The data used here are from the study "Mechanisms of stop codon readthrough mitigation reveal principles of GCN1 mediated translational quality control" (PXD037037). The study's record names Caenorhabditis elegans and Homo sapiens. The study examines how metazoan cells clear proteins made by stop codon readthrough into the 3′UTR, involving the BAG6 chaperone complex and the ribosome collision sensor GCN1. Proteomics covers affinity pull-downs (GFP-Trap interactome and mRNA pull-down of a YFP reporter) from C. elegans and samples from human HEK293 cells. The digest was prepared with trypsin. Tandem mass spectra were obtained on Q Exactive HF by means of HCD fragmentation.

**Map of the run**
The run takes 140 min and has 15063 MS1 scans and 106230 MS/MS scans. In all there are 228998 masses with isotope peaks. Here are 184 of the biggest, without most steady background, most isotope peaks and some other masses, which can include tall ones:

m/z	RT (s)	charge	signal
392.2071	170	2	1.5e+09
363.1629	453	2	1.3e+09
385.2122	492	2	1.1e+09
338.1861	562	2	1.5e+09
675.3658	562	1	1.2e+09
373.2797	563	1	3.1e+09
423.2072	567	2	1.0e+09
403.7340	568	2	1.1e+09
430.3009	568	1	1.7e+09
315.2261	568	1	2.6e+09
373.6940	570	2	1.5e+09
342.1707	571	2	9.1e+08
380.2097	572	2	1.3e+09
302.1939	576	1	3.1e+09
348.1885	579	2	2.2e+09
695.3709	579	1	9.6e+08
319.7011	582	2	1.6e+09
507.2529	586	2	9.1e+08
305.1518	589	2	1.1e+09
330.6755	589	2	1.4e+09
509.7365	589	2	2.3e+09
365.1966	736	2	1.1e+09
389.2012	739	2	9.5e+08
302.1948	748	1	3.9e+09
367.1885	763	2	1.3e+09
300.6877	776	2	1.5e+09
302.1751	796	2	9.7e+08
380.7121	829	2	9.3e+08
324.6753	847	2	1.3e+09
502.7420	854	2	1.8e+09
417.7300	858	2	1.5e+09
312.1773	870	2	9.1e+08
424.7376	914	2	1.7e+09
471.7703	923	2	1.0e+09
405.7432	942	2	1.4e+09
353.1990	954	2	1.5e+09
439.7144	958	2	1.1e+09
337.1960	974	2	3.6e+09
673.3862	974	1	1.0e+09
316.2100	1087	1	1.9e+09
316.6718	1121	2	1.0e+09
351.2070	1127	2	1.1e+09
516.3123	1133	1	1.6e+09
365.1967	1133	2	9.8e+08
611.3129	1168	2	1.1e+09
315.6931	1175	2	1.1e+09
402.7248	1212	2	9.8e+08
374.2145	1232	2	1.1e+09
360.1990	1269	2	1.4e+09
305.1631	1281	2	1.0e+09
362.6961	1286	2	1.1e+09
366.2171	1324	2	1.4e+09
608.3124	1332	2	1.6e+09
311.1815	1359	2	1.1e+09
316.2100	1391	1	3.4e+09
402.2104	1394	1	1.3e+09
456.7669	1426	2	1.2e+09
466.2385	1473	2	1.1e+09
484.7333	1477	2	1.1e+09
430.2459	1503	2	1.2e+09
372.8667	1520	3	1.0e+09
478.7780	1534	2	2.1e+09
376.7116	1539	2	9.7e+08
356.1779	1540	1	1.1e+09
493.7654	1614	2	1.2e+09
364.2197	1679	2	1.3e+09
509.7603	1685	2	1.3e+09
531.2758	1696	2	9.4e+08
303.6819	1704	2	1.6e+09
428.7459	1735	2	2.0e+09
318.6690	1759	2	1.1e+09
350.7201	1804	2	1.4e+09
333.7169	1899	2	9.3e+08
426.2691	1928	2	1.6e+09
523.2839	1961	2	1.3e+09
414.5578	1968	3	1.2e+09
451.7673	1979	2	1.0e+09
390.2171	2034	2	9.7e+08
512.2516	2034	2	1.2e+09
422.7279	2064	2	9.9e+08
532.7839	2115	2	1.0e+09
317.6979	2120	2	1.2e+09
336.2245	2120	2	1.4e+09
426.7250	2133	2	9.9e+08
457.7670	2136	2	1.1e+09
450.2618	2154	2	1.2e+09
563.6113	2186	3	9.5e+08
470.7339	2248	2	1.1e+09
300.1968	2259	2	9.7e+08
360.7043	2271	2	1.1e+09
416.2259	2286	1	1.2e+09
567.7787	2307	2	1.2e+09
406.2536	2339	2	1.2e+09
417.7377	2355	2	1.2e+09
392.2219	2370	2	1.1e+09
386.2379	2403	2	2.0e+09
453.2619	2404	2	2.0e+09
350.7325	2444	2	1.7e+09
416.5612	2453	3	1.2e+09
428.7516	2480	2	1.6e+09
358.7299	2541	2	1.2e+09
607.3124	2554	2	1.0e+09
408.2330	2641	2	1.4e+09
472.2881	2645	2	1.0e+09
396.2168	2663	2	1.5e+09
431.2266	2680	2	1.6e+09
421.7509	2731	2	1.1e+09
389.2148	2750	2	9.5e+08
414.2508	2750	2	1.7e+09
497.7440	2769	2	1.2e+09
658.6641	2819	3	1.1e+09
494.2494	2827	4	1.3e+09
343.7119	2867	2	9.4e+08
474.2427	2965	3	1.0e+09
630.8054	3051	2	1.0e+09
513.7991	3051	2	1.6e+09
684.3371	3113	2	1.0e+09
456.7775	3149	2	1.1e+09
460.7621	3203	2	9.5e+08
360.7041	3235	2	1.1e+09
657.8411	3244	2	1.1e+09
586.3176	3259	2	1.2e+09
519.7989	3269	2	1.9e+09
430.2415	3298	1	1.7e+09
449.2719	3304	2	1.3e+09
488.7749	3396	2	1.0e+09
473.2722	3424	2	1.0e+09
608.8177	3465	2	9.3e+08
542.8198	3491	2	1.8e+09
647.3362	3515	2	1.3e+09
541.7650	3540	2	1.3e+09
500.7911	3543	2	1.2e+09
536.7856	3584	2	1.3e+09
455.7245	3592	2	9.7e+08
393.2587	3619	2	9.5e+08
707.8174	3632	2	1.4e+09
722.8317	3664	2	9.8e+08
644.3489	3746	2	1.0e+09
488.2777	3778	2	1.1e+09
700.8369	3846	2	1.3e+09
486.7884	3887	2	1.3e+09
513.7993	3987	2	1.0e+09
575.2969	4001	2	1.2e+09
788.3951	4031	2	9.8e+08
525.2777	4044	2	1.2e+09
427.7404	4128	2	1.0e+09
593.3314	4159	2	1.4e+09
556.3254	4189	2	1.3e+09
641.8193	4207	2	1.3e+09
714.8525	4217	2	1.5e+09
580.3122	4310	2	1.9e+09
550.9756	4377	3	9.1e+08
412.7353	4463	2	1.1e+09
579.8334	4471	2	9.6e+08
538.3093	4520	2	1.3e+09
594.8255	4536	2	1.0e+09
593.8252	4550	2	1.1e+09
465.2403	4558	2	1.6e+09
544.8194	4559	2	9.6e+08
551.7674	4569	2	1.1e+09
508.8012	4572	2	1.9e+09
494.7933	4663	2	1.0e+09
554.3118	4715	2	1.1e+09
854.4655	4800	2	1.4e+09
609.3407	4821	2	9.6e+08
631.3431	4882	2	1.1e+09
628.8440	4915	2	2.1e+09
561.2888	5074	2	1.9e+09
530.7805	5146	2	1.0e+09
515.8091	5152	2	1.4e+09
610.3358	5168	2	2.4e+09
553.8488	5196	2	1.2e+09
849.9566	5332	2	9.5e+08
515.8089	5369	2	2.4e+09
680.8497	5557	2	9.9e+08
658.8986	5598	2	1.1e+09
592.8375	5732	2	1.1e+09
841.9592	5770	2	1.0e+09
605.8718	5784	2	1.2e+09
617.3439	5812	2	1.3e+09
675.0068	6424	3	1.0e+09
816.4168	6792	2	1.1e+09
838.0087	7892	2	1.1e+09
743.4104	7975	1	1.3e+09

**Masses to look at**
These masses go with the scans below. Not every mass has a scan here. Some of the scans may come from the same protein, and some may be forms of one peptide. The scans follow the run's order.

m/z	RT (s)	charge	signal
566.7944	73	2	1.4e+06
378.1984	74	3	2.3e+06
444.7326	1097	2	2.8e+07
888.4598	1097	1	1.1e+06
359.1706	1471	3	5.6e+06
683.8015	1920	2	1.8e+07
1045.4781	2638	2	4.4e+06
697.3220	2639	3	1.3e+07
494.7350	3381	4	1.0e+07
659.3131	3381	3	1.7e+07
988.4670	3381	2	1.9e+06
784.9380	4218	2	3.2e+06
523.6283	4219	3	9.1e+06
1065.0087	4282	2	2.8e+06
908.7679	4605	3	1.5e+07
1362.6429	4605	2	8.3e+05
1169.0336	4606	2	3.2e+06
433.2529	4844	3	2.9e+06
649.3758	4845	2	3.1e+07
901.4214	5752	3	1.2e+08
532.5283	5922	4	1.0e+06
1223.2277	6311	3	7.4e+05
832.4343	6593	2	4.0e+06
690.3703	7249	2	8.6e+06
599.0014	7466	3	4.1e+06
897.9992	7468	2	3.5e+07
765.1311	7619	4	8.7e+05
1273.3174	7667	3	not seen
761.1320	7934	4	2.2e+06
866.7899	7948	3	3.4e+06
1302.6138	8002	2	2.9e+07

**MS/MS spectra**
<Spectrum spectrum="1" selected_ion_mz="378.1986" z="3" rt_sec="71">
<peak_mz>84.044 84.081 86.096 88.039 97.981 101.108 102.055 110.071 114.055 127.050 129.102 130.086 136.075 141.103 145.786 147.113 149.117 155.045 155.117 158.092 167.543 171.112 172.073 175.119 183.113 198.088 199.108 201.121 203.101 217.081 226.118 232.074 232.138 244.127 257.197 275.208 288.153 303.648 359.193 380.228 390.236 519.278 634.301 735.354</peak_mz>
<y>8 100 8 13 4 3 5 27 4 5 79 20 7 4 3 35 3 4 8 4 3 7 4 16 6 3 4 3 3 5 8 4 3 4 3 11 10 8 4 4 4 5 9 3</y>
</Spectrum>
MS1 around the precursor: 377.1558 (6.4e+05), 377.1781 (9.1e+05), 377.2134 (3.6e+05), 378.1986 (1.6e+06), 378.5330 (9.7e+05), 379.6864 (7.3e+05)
Rank 1: KAPTTDEDKK
Match confidence: very strong
Protein: Eukaryotic translation initiation factor 3 subunit C (EIF3C, Q99613, Homo sapiens) (or a close relative)
Assignments: 84.044 imm(E-H2O) | 84.081 imm(K-NH3) | 88.039 imm(D) | 101.108 a1 | 102.055 imm(E) | 129.102 y1-H2O | 130.086 y1-NH3 | 147.113 y1 | 183.113 b2-NH3 | 257.197 y2-H2O | 275.208 y2 | 380.228 b4-H2O | 390.236 y3 | 519.278 y4 | 634.301 y5 | 735.354 y6

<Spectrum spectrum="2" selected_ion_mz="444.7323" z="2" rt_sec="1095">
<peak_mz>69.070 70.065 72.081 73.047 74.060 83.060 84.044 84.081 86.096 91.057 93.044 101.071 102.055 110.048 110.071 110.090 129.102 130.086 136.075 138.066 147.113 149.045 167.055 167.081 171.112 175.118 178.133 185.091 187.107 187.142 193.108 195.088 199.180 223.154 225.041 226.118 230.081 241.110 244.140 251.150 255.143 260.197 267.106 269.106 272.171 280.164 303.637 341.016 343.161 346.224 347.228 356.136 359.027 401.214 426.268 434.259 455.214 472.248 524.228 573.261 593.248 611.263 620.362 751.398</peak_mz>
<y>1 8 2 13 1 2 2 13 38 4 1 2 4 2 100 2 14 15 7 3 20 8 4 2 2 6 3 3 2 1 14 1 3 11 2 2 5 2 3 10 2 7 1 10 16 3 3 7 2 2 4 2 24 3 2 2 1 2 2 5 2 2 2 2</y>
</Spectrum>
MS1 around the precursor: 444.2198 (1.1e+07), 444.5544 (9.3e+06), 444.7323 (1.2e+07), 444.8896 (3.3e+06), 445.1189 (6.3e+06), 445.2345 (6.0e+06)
Rank 1: HMSVSSIK
Match confidence: very strong
Protein: Replication protein A 32 kDa subunit (RPA2, P15927, Homo sapiens)
Assignments: 72.081 imm(V) | 84.081 imm(K-NH3) | 86.096 imm(L/I) | 110.071 imm(H) | 129.102 y1-H2O | 130.086 y1-NH3 | 147.113 y1 | 187.107 internal-SV | 241.110 a2 | 260.197 y2 | 269.106 b2 | 347.228 y3 | 356.136 b3 | 434.259 y4 | 524.228 b5-H2O | 611.263 b6-H2O | 620.362 y6 | 751.398 y7

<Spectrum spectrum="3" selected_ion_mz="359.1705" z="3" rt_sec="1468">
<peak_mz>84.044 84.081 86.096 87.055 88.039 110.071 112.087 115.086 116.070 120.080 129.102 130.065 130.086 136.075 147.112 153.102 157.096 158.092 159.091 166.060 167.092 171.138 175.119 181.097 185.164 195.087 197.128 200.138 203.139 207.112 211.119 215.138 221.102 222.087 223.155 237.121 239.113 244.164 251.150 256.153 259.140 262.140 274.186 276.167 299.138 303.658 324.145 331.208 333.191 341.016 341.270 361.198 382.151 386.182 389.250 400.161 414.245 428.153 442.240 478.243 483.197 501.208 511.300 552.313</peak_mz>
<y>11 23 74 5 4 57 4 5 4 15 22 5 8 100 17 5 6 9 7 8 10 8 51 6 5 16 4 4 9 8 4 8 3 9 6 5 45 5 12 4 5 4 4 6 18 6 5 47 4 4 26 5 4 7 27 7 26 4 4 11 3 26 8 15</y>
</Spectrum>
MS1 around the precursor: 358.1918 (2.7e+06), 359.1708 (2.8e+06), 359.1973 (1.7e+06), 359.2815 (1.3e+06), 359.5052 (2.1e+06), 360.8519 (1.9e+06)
Rank 1: THFDPM[Oxidation]GVR
Match confidence: very strong
Protein: tRNA (guanine(27)-N(2))-dimethyltransferase (TRMT1L, Q7Z2T5, Homo sapiens)
Assignments: 88.039 imm(D) | 110.071 imm(H) | 112.087 imm(R-NH3) | 120.080 imm(F) | 158.092 y1-NH3 | 175.119 y1 | 211.119 a2 | 221.102 b2-H2O | 239.113 b2 | 274.186 y2 | 331.208 y3 | 386.182 b3 | 400.161 internal-HFD | 414.245 y4-CH4SO | 478.243 y4 | 483.197 b4-H2O | 501.208 b4 | 511.300 y5-CH4SO

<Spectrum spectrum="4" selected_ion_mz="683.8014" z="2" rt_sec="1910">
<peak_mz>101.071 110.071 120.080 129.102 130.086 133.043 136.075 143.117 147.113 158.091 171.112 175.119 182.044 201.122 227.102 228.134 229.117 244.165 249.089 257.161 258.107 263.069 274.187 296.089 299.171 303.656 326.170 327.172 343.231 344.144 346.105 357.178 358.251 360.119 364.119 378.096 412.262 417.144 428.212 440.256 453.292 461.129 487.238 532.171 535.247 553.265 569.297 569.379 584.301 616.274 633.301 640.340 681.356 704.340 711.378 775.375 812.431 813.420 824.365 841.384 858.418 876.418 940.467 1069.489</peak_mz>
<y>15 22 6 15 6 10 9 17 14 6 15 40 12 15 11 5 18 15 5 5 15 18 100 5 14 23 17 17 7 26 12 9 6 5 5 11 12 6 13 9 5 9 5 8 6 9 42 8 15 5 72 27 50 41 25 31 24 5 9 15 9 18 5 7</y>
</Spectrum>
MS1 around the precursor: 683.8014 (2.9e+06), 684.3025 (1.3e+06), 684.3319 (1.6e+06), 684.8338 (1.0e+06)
Rank 1: IDDM[Oxidation]TAAPM[Oxidation]DVR
Match confidence: very strong
Protein: Replication protein A 32 kDa subunit (RPA2, P15927, Homo sapiens)
Assignments: 158.091 y1-NH3 | 175.119 y1 | 201.122 a2 | 229.117 b2 | 257.161 y2-NH3 | 274.187 y2 | 344.144 b3 | 346.105 internal-DM[Oxidation]T-H2O | 360.119 internal-PM[Oxidation]D | 364.119 internal-DM[Oxidation]T | 378.096 internal-DDM[Oxidation] | 616.274 y5-NH3 | 633.301 y5 | 640.340 y6-CH4SO | 704.340 y6 | 711.378 y7-CH4SO | 775.375 y7 | 858.418 y8-H2O | 876.418 y8

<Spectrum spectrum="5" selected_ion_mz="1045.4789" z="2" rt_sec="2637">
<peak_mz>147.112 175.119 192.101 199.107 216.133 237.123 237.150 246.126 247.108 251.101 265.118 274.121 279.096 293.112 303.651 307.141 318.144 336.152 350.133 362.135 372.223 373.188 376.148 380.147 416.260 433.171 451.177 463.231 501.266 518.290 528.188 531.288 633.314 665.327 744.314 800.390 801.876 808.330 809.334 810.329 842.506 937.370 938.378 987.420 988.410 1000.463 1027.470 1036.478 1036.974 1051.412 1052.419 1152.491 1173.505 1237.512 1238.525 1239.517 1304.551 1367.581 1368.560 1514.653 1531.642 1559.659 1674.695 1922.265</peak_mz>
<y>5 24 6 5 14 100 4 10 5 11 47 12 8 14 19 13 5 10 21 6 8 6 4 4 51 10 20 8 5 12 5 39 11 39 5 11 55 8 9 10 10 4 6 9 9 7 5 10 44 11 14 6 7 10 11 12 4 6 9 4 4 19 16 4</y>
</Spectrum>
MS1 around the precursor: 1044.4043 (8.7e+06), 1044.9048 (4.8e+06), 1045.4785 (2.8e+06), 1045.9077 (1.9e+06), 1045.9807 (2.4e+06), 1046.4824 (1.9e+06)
Rank 1: C[Carbamidomethyl]LVDASDTSQGRGPDDLQR
Match confidence: strong
Protein: NAD(+) hydrolase SARM1 (SARM1, Q6SZW1, Homo sapiens)
Assignments: 175.119 y1 | 246.126 a2 | 274.121 b2 | 373.188 b3 | 416.260 y3 | 531.288 y4 | 665.327 y12++ | 800.390 y7 | 801.876 y15++ | 1036.478 parent-H2O++ | 1036.974 parent-NH3++ | 1559.659 b15 | 1674.695 b16

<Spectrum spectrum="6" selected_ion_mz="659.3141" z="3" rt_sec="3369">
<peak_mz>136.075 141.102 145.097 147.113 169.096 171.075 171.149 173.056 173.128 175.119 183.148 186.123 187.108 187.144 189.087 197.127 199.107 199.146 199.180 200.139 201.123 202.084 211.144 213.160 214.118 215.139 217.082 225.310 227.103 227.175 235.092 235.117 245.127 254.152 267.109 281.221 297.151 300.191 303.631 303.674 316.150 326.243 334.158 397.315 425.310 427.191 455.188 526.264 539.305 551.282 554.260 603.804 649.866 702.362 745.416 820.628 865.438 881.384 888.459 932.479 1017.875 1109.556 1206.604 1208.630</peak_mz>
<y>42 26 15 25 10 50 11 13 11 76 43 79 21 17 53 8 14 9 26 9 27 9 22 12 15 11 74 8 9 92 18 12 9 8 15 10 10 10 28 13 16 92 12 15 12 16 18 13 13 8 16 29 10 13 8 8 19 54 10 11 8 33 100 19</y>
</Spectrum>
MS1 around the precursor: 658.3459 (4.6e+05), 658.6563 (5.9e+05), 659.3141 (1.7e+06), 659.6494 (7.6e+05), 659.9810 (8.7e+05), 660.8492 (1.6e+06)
Rank 1: TDVSTEHPPFYYNIHR
Match confidence: very strong
Protein: tRNA (guanine(27)-N(2))-dimethyltransferase (TRMT1L, Q7Z2T5, Homo sapiens)
Assignments: 136.075 imm(Y) | 175.119 y1 | 189.087 a2 | 217.082 b2 | 316.150 b3 | 455.188 internal-STEH | 539.305 y4 | 554.260 internal-YYNI | 603.804 y9++ | 702.362 y5 | 865.438 y6 | 1109.556 y8 | 1206.604 y9

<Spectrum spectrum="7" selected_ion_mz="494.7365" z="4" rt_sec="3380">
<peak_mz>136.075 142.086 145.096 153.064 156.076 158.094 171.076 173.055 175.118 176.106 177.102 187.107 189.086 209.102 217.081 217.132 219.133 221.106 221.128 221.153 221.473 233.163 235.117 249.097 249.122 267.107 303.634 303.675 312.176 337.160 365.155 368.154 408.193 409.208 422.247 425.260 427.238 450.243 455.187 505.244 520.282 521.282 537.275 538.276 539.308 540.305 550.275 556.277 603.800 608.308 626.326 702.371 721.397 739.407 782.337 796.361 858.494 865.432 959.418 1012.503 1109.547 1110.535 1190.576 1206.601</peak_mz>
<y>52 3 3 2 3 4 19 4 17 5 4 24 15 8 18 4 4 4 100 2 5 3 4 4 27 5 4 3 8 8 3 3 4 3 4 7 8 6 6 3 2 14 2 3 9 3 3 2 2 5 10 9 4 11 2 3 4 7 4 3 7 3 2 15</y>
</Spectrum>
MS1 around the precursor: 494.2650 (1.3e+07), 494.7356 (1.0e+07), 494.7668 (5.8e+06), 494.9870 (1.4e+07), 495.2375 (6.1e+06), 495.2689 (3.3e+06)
The same neutral mass as scan 6, at another charge and at about the same time. The peaks in common include that scan's b2, y1, y4, y5, y6, y8, y9 and y9++.
Rank 1: TDVSTEHPPFYYNIHR
Match confidence: very strong
Protein: tRNA (guanine(27)-N(2))-dimethyltransferase (TRMT1L, Q7Z2T5, Homo sapiens)
Assignments: 136.075 imm(Y) | 158.094 y1-NH3 | 175.118 y1 | 189.086 a2 | 217.081 b2 | 312.176 y2 | 368.154 internal-TEH | 408.193 internal-PFY | 425.260 y3 | 455.187 internal-STEH | 505.244 internal-PPFY | 539.308 y4 | 603.800 y9++ | 702.371 y5 | 865.432 y6 | 1012.503 y7 | 1109.547 y8 | 1206.601 y9

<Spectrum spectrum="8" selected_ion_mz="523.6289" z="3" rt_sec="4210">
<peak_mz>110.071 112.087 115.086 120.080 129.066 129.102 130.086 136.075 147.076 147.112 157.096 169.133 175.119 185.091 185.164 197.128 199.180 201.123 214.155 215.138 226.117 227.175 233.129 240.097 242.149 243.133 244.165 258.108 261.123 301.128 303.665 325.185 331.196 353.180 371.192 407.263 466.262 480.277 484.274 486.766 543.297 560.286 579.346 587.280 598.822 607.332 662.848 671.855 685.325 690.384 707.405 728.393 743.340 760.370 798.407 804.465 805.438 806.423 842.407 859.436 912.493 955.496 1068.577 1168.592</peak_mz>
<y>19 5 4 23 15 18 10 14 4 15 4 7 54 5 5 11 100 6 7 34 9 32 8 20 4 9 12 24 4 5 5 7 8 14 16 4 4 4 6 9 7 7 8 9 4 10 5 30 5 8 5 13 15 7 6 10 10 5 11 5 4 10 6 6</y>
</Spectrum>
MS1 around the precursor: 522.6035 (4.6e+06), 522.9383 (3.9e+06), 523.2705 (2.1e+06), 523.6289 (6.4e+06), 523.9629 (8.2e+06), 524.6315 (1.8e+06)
Rank 1: LLEQILVAENRDR
Match confidence: very strong
Protein: NAD(+) hydrolase SARM1 (SARM1, Q6SZW1, Homo sapiens)
Assignments: 112.087 imm(R-NH3) | 175.119 y1 | 199.180 a2 | 214.155 internal-QI-CO | 215.138 internal-LE-CO | 227.175 b2 | 240.097 internal-EQ-H2O | 242.149 internal-QI | 243.133 internal-LE | 258.108 internal-EQ | 353.180 internal-LEQ-H2O | 371.192 internal-LEQ | 466.262 b4-H2O | 484.274 b4 | 486.766 y8++ | 543.297 y9++ | 560.286 y4 | 579.346 b5-H2O | 598.822 y10-NH3++ | 607.332 y10++ | 662.848 y11-H2O++ | 671.855 y11++ | 728.393 y12++ | 743.340 y6-NH3 | 760.370 y6 | 842.407 y7-NH3 | 859.436 y7 | 955.496 y8-NH3 | 1068.577 y9-NH3

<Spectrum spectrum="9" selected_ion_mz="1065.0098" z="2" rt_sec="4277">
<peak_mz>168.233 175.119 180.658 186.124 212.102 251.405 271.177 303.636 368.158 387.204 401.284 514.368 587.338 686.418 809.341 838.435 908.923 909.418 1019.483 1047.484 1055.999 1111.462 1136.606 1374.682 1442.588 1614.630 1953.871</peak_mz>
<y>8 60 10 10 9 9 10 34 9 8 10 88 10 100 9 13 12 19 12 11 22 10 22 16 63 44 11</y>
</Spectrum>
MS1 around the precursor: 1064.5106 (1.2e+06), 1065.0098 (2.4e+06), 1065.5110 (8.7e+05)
Rank 1: YC[Carbamidomethyl]ESFREQQVDGDLLLR at M+1
Match confidence: strong
Protein: NAD(+) hydrolase SARM1 (SARM1, Q6SZW1, Homo sapiens)
Assignments: 175.119 y1 | 271.177 y2-NH3 | 401.284 y3 | 514.368 y4 | 686.418 y6 | 838.435 y14++ | 1055.999 parent-NH3++ | 1442.588 b11 | 1614.630 b13 | 1953.871 b16

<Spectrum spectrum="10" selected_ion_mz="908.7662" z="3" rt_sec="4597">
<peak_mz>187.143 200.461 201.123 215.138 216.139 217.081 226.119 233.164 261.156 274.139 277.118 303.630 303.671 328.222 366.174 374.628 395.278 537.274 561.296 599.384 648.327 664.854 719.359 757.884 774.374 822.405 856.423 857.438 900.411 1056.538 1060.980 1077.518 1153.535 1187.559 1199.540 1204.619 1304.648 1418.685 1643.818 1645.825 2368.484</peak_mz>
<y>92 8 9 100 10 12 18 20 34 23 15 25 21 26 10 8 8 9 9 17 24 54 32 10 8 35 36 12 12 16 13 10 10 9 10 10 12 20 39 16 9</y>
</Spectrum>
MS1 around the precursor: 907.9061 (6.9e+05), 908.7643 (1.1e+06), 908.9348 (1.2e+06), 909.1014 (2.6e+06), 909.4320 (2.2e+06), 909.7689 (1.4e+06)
Rank 1: TLIFESEC[Carbamidomethyl]TPQSQFSIHASSNVNK
Match confidence: strong
Protein: tRNA (guanine(27)-N(2))-dimethyltransferase (TRMT1L, Q7Z2T5, Homo sapiens)
Assignments: 187.143 a2 | 201.123 internal-SI | 215.138 b2 | 217.081 internal-ES | 226.119 internal-PQ | 261.156 y2 | 277.118 internal-FE | 328.222 b3 | 561.296 y5 | 648.327 y6 | 719.359 y7 | 822.405 y15++ | 856.423 y8 | 1056.538 y10 | 1060.980 y19++ | 1418.685 y13 | 1643.818 y15

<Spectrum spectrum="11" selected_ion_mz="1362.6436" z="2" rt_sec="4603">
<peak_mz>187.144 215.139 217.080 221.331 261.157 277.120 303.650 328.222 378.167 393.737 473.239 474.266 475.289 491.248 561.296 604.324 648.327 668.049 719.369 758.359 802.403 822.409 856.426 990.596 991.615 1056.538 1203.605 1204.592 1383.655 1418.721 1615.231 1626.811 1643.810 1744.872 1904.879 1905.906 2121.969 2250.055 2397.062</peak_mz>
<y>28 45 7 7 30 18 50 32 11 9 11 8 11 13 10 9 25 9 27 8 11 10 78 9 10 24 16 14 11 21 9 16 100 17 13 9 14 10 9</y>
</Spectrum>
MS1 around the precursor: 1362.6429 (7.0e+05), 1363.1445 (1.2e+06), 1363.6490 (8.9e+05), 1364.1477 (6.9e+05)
Same neutral mass as scan 10, in a different charge state and at about the same time. Recurring here: that scan's y2, y5, y6, y7, y8, y10, y15 and y15++.
Rank 1: TLIFESEC[Carbamidomethyl]TPQSQFSIHASSNVNK
Match confidence: very strong
Protein: tRNA (guanine(27)-N(2))-dimethyltransferase (TRMT1L, Q7Z2T5, Homo sapiens)
Assignments: 187.144 a2 | 215.139 b2 | 217.080 internal-ES | 261.157 y2 | 277.120 internal-FE | 328.222 b3 | 474.266 y4 | 475.289 b4 | 561.296 y5 | 604.324 b5 | 648.327 y6 | 719.369 y7 | 802.403 b7-H2O | 822.409 y15++ | 856.426 y8 | 1056.538 y10 | 1203.605 y11 | 1418.721 y13 | 1626.811 y15-NH3 | 1643.810 y15 | 1744.872 y16 | 1904.879 y17 | 2397.062 y21

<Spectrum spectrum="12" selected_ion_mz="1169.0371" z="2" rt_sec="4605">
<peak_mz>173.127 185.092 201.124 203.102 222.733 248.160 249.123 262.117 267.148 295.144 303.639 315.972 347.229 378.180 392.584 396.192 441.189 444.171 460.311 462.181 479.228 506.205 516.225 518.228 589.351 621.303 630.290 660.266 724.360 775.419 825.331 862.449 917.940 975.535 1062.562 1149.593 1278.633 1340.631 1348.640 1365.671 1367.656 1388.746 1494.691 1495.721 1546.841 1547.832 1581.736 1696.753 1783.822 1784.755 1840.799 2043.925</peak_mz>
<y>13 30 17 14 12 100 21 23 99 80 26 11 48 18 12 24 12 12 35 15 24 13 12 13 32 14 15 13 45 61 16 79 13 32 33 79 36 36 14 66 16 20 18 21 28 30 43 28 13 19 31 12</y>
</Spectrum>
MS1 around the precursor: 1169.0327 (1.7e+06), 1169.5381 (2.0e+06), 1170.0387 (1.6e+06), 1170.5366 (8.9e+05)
Rank 1: FFTTGSDSESESSLSGEELVTK
Match confidence: very strong
Protein: Eukaryotic translation initiation factor 3 subunit C (EIF3C, Q99613, Homo sapiens) (or a close relative)
Assignments: 173.127 internal-SL-CO | 185.092 internal-TT-H2O | 201.124 internal-SL | 203.102 internal-TT | 248.160 y2 | 249.123 internal-FT | 267.148 a2 | 295.144 b2 | 347.229 y3 | 378.180 b3-H2O | 396.192 b3 | 460.311 y4 | 479.228 b4-H2O | 589.351 y5 | 775.419 y7 | 825.331 b8-H2O | 862.449 y8 | 975.535 y9 | 1062.562 y10 | 1149.593 y11 | 1278.633 y12 | 1348.640 y13-NH3 | 1365.671 y13 | 1494.691 y14 | 1581.736 y15 | 1696.753 y16 | 1783.822 y17 | 1840.799 y18

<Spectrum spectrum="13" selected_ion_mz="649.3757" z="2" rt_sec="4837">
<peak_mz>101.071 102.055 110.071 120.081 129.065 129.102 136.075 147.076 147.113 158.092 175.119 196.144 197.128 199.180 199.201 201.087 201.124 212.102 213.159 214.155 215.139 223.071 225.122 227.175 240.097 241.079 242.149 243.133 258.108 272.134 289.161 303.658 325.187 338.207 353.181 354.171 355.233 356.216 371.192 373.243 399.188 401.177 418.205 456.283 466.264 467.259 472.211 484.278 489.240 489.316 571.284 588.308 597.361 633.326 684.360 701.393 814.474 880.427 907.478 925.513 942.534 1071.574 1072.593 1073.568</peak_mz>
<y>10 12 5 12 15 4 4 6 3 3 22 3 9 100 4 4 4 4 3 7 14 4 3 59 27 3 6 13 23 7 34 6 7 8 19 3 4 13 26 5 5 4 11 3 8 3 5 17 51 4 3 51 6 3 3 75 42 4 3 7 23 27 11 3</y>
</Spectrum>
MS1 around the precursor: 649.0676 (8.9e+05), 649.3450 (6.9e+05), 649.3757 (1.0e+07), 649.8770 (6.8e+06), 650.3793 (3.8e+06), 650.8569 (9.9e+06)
Compared with scan 8, the neutral mass is about 271.13 Da lighter. Recurring here: that scan's b2, b4 and y1. Moved by the same mass: scan 8's y4 to 289.161 (y2 here), y6 to 489.240 (y4 here), y7 to 588.308 (y5 here).
Rank 1: LLEQILVAENR
Match confidence: very strong
Protein: NAD(+) hydrolase SARM1 (SARM1, Q6SZW1, Homo sapiens)
Assignments: 101.071 imm(Q) | 102.055 imm(E) | 158.092 y1-NH3 | 175.119 y1 | 199.180 a2 | 201.087 internal-AE | 213.159 internal-LV | 214.155 internal-QI-CO | 215.139 internal-LE-CO | 225.122 internal-LE-H2O | 227.175 b2 | 240.097 internal-EQ-H2O | 242.149 internal-QI | 243.133 internal-LE | 258.108 internal-EQ | 272.134 y2-NH3 | 289.161 y2 | 338.207 b3-H2O | 353.181 internal-LEQ-H2O | 355.233 internal-QIL | 356.216 b3 | 371.192 internal-LEQ | 401.177 y3-NH3 | 418.205 y3 | 456.283 a4 | 466.264 b4-H2O | 472.211 y4-NH3 | 484.278 b4 | 489.240 y4 | 571.284 y5-NH3 | 588.308 y5 | 597.361 b5 | 684.360 y6-NH3 | 701.393 y6 | 814.474 y7 | 925.513 y8-NH3 | 942.534 y8 | 1071.574 y9

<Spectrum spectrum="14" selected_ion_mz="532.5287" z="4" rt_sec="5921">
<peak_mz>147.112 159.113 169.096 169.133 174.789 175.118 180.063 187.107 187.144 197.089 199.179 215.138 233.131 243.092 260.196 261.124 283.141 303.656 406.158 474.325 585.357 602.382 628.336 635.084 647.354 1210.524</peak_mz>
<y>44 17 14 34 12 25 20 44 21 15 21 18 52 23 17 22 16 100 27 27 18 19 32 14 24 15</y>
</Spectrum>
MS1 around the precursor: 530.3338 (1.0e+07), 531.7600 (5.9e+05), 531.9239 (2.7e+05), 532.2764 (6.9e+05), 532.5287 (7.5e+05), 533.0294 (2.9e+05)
Rank 1: M[Oxidation]LFESLHHGLDDIQTLIK at M+1
Match confidence: strong
Protein: tRNA (guanine(27)-N(2))-dimethyltransferase (TRMT1L, Q7Z2T5, Homo sapiens)
Assignments: 147.112 y1 | 187.144 y3++ | 233.131 a2 | 260.196 y2 | 261.124 b2 | 474.325 y4 | 585.357 y5-NH3 | 602.382 y5

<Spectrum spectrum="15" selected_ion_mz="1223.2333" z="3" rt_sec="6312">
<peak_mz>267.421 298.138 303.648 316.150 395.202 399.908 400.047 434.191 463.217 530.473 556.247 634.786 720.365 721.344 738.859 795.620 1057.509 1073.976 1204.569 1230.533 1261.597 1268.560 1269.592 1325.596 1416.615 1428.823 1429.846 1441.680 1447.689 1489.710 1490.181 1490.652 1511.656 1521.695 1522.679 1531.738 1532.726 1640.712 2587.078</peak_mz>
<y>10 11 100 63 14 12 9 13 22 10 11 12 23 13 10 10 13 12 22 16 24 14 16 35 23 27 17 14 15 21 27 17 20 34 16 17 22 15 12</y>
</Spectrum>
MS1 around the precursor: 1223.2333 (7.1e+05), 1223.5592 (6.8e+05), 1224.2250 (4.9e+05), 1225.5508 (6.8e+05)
Rank 1: SEVFYPGETVVHGPGEATAVEWGPNTWM[Oxidation]VEYGR
Match confidence: weak
Protein: Sigma non-opioid intracellular receptor 1 (SIGMAR1, Q99720, Homo sapiens), if the peptide is right
Assignments: 298.138 b3-H2O | 303.648 y5-NH3++ | 316.150 b3 | 395.202 y3 | 463.217 b4 | 634.786 y10++ | 1204.569 y10-CH4SO | 1230.533 y22++ | 1261.597 y11-CH4SO | 1268.560 y10 | 1325.596 y11 | 1511.656 y12 | 1521.695 y28++ | 1640.712 y13

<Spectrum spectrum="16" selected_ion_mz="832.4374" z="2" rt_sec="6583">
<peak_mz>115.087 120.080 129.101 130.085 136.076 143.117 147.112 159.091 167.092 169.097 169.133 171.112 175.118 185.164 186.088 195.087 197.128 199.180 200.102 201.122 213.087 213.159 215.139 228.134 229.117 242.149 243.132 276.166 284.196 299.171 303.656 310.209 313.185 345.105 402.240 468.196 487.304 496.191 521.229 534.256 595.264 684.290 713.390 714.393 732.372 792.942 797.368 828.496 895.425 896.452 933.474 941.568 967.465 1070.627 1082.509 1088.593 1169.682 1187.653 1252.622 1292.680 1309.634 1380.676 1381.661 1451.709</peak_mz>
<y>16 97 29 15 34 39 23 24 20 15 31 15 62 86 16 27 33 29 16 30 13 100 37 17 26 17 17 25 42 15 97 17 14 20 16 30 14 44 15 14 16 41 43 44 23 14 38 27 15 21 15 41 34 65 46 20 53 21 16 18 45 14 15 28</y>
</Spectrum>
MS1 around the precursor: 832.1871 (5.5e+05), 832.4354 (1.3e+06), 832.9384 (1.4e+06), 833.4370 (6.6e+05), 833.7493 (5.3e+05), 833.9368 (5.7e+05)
Rank 1: LVAAGGLDAVLYWC[Carbamidomethyl]R
Match confidence: strong
Protein: NAD(+) hydrolase SARM1 (SARM1, Q6SZW1, Homo sapiens)
Assignments: 136.076 imm(Y) | 159.091 imm(W) | 175.118 y1 | 185.164 a2 | 186.088 internal-AGG | 200.102 internal-AAG | 213.159 b2 | 228.134 internal-GGL | 242.149 internal-VAA | 284.196 b3 | 299.171 internal-VAAG | 521.229 y3 | 684.290 y4 | 797.368 y5 | 896.452 y6 | 1082.509 y8 | 1252.622 y10 | 1309.634 y11 | 1380.676 y12 | 1451.709 y13

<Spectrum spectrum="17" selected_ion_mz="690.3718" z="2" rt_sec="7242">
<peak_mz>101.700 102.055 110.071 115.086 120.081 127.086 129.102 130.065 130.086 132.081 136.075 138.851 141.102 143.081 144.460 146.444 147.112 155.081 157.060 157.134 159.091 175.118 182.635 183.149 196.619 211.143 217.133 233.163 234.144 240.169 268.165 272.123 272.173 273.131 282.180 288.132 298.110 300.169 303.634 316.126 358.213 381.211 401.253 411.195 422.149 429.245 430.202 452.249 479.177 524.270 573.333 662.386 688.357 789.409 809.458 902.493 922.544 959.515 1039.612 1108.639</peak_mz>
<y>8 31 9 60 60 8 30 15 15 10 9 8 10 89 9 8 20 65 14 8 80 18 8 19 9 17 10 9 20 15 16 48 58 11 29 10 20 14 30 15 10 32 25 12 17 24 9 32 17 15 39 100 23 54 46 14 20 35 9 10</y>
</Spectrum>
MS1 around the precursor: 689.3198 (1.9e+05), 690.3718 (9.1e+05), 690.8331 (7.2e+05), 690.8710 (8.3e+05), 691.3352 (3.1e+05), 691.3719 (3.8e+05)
Rank 1: AAEWLFPLAFSK
Match confidence: very strong
Protein: NAD(+) hydrolase SARM1 (SARM1, Q6SZW1, Homo sapiens)
Assignments: 102.055 imm(E) | 115.086 a2 | 120.081 imm(F) | 129.102 y1-H2O | 130.086 y1-NH3 | 143.081 b2 | 147.112 y1 | 159.091 imm(W) | 183.149 internal-PL-CO | 211.143 internal-PL | 234.144 y2 | 272.123 b3 | 272.173 internal-WL-CO | 282.180 internal-PLA | 288.132 internal-EW-CO | 300.169 internal-WL | 316.126 internal-EW | 358.213 internal-LFP | 381.211 y3 | 452.249 y4 | 662.386 y6 | 809.458 y7 | 922.544 y8

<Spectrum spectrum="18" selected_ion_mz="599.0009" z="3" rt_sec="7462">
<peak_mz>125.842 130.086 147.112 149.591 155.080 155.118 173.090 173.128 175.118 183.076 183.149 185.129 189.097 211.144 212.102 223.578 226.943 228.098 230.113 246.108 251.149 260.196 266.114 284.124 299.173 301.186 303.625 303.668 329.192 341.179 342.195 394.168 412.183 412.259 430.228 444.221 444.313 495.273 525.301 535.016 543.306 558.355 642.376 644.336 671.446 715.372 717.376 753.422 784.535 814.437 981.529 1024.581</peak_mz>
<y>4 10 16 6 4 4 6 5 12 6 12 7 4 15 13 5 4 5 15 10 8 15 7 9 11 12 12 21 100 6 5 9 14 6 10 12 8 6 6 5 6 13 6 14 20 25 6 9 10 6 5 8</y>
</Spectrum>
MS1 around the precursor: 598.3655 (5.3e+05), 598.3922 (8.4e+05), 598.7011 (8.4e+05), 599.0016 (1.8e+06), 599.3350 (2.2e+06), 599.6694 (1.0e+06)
Rank 1: SGTLALVEPLVASLDPGR
Match confidence: very strong
Protein: NAD(+) hydrolase SARM1 (SARM1, Q6SZW1, Homo sapiens)
Assignments: 155.080 internal-PG | 175.118 y1 | 183.149 internal-PL-CO | 185.129 internal-LA | 211.144 internal-PL | 228.098 b3-H2O | 246.108 b3 | 329.192 y3 | 341.179 b4-H2O | 430.228 b5 | 444.221 y4 | 525.301 b6-H2O | 543.306 b6 | 642.376 b7 | 644.336 y6 | 715.372 y7 | 753.422 b8-H2O | 814.437 y8 | 1024.581 y10

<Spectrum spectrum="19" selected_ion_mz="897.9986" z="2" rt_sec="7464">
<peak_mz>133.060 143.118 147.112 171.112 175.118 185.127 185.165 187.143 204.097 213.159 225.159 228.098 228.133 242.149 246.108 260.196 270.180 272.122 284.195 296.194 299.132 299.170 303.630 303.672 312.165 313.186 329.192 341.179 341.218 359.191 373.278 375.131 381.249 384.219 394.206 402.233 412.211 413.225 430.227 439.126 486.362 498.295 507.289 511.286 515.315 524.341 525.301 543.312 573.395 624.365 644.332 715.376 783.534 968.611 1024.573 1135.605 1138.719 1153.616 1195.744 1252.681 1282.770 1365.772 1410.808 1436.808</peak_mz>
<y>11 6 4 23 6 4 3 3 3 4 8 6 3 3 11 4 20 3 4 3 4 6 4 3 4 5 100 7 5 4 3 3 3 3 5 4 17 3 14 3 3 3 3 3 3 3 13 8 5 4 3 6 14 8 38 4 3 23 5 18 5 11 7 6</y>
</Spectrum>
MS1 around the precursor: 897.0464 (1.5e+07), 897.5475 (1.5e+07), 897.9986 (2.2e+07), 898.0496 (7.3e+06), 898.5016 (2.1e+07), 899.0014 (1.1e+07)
The same neutral mass as scan 18, at another charge and at about the same time. Recurring here: that scan's b3, b5, b6, y1, y3, y6, y7 and y10.
Rank 1: SGTLALVEPLVASLDPGR
Match confidence: very strong
Protein: NAD(+) hydrolase SARM1 (SARM1, Q6SZW1, Homo sapiens)
Assignments: 143.118 internal-VA-CO | 171.112 internal-VA | 175.118 y1 | 185.127 internal-LA | 185.165 internal-LV-CO | 213.159 internal-LV | 228.098 b3-H2O | 246.108 b3 | 284.195 internal-ALV | 312.165 y3-NH3 | 329.192 y3 | 341.179 b4-H2O | 359.191 b4 | 381.249 internal-PLVA | 402.233 a5 | 430.227 b5 | 515.315 a6 | 525.301 b6-H2O | 543.312 b6 | 624.365 b7-H2O | 644.332 y6 | 715.376 y7 | 1024.573 y10 | 1135.605 y11-H2O | 1153.616 y11 | 1252.681 y12 | 1365.772 y13 | 1436.808 y14

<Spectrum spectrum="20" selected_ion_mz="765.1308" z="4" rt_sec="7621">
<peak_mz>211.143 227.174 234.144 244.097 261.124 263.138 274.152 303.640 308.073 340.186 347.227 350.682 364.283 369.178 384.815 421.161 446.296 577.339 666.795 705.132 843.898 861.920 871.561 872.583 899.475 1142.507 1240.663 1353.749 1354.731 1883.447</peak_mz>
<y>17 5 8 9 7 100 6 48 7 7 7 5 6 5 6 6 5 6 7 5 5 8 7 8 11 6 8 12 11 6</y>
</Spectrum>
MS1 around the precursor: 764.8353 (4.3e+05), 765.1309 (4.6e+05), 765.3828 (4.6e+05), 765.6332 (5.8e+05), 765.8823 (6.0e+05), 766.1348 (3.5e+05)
Rank 1: IM[Oxidation]PLEDM[Oxidation]NEFTTHILEVINAHMVLSK
Match confidence: strong
Protein: Replication protein A 32 kDa subunit (RPA2, P15927, Homo sapiens)
Assignments: 234.144 y2 | 261.124 b2 | 347.227 y3 | 446.296 y4 | 577.339 y5 | 899.475 y8 | 1240.663 y11 | 1353.749 y12

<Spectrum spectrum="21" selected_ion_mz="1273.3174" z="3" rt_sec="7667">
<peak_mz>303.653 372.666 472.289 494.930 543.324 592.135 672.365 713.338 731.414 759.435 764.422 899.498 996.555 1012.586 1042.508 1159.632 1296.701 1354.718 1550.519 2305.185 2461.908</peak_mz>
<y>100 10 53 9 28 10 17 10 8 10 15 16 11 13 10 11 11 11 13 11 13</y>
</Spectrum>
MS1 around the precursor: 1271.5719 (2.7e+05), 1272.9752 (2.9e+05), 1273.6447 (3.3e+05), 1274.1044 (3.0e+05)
Rank 1: unassigned

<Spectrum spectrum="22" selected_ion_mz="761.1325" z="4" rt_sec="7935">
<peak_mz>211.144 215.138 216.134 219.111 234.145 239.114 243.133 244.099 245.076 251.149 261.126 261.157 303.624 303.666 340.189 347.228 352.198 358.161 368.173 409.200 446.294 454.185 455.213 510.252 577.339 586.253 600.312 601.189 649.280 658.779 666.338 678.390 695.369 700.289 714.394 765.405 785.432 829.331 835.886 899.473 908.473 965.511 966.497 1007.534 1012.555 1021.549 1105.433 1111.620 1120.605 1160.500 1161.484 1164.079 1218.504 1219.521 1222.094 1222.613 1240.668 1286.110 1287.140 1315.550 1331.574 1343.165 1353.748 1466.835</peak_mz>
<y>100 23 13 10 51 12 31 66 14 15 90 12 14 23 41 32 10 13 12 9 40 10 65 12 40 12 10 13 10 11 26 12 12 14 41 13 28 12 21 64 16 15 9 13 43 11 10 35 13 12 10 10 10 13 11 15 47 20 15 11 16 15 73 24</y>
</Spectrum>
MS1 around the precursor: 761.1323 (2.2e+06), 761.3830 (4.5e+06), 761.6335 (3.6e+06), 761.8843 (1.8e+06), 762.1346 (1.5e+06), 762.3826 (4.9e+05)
Against scan 20, this peptide measures about 15.99 Da lighter. Shared peaks include that scan's b2, y2, y3, y4, y5, y8, y11 and y12.
Rank 1: IM[Oxidation]PLEDMNEFTTHILEVINAHMVLSK
Match confidence: very strong
Protein: Replication protein A 32 kDa subunit (RPA2, P15927, Homo sapiens)
Assignments: 211.144 internal-PL | 215.138 y4-NH3++ | 216.134 y2-H2O | 234.145 y2 | 239.114 internal-TH | 243.133 internal-LE | 245.076 internal-ED | 251.149 internal-HI | 261.126 b2 | 347.228 y3 | 352.198 internal-THI | 358.161 internal-LED | 368.173 internal-HMV | 446.294 y4 | 454.185 internal-NAHM | 455.213 internal-PLED | 577.339 y5 | 586.253 internal-PLEDM | 600.312 b5 | 714.394 y6 | 785.432 y7 | 835.886 b14-H2O++ | 899.473 y8 | 1012.555 y9 | 1111.620 y10 | 1164.079 y20++ | 1218.504 b10-H2O | 1240.668 y11 | 1353.748 y12 | 1466.835 y13

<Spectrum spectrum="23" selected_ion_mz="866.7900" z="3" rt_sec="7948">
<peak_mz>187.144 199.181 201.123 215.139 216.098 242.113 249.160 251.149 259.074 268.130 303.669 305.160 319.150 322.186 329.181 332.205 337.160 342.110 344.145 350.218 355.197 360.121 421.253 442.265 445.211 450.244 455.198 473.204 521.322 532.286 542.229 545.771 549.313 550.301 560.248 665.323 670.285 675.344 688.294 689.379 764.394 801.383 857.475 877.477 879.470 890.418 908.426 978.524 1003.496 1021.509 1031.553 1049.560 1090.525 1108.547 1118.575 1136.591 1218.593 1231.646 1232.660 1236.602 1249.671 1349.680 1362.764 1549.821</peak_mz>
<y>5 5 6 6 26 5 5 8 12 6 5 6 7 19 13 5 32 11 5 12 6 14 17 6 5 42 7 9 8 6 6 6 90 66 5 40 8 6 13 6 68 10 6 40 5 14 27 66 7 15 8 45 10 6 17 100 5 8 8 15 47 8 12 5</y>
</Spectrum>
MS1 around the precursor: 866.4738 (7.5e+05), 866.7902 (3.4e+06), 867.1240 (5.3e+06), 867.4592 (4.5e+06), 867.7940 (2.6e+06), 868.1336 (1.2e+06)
Rank 1: unknown

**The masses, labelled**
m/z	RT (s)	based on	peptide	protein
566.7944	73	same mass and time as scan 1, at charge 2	KAPTTDEDKK	EIF3C (or a close relative)
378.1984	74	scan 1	KAPTTDEDKK	EIF3C (or a close relative)
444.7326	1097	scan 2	HMSVSSIK	RPA2
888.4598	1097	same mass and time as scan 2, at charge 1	HMSVSSIK	RPA2
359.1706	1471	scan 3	THFDPM[Oxidation]GVR	TRMT1L
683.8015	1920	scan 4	IDDM[Oxidation]TAAPM[Oxidation]DVR	RPA2
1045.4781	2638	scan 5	C[Carbamidomethyl]LVDASDTSQGRGPDDLQR	SARM1
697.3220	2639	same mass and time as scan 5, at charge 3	C[Carbamidomethyl]LVDASDTSQGRGPDDLQR	SARM1
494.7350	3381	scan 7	TDVSTEHPPFYYNIHR	TRMT1L
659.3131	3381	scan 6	TDVSTEHPPFYYNIHR	TRMT1L
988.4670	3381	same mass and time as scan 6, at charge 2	TDVSTEHPPFYYNIHR	TRMT1L
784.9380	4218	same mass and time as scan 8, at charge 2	LLEQILVAENRDR	SARM1
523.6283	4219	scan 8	LLEQILVAENRDR	SARM1
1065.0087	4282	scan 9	YC[Carbamidomethyl]ESFREQQVDGDLLLR at M+1	SARM1
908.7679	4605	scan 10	TLIFESEC[Carbamidomethyl]TPQSQFSIHASSNVNK	TRMT1L
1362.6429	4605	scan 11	TLIFESEC[Carbamidomethyl]TPQSQFSIHASSNVNK	TRMT1L
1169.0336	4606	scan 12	FFTTGSDSESESSLSGEELVTK	EIF3C (or a close relative)
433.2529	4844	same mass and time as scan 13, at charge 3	LLEQILVAENR	SARM1
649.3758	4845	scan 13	LLEQILVAENR	SARM1
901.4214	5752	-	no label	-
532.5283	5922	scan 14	M[Oxidation]LFESLHHGLDDIQTLIK at M+1	TRMT1L
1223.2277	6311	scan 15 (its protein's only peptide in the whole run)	SEVFYPGETVVHGPGEATAVEWGPNTWM[Oxidation]VEYGR (only a guess)	SIGMAR1, if the peptide is right (rests on one peptide)
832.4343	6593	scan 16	LVAAGGLDAVLYWC[Carbamidomethyl]R	SARM1
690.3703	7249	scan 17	AAEWLFPLAFSK	SARM1
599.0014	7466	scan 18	SGTLALVEPLVASLDPGR	SARM1
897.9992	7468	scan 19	SGTLALVEPLVASLDPGR	SARM1
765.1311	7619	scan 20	IM[Oxidation]PLEDM[Oxidation]NEFTTHILEVINAHMVLSK	RPA2
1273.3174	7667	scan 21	no label	-
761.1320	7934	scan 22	IM[Oxidation]PLEDMNEFTTHILEVINAHMVLSK	RPA2
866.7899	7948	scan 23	no label	-
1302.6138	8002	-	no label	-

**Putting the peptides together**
- Scans 1 and 12: 2 peptides of Eukaryotic translation initiation factor 3 subunit C (EIF3C, Q99613, Homo sapiens). These scans cover residues 4-25 and 259-268 of its 913 residues. Each could also come from a close relative.
- Scans 2, 4, 20 and 22: 3 peptides of Replication protein A 32 kDa subunit (RPA2, P15927, Homo sapiens). These scans cover residues 94-105, 146-171 and 236-243 of its 270 residues.
- Scans 3, 6, 7, 10, 11 and 14: 4 peptides of tRNA (guanine(27)-N(2))-dimethyltransferase (TRMT1L, Q7Z2T5, Homo sapiens). These scans cover residues 544-585, 625-640 and 668-676 of its 733 residues.
- Scans 5, 8, 9, 13, 16, 17, 18 and 19: 7 peptides of NAD(+) hydrolase SARM1 (SARM1, Q6SZW1, Homo sapiens). These scans cover residues 147-159, 202-216, 250-261, 290-307, 311-329 and 429-445 of its 724 residues.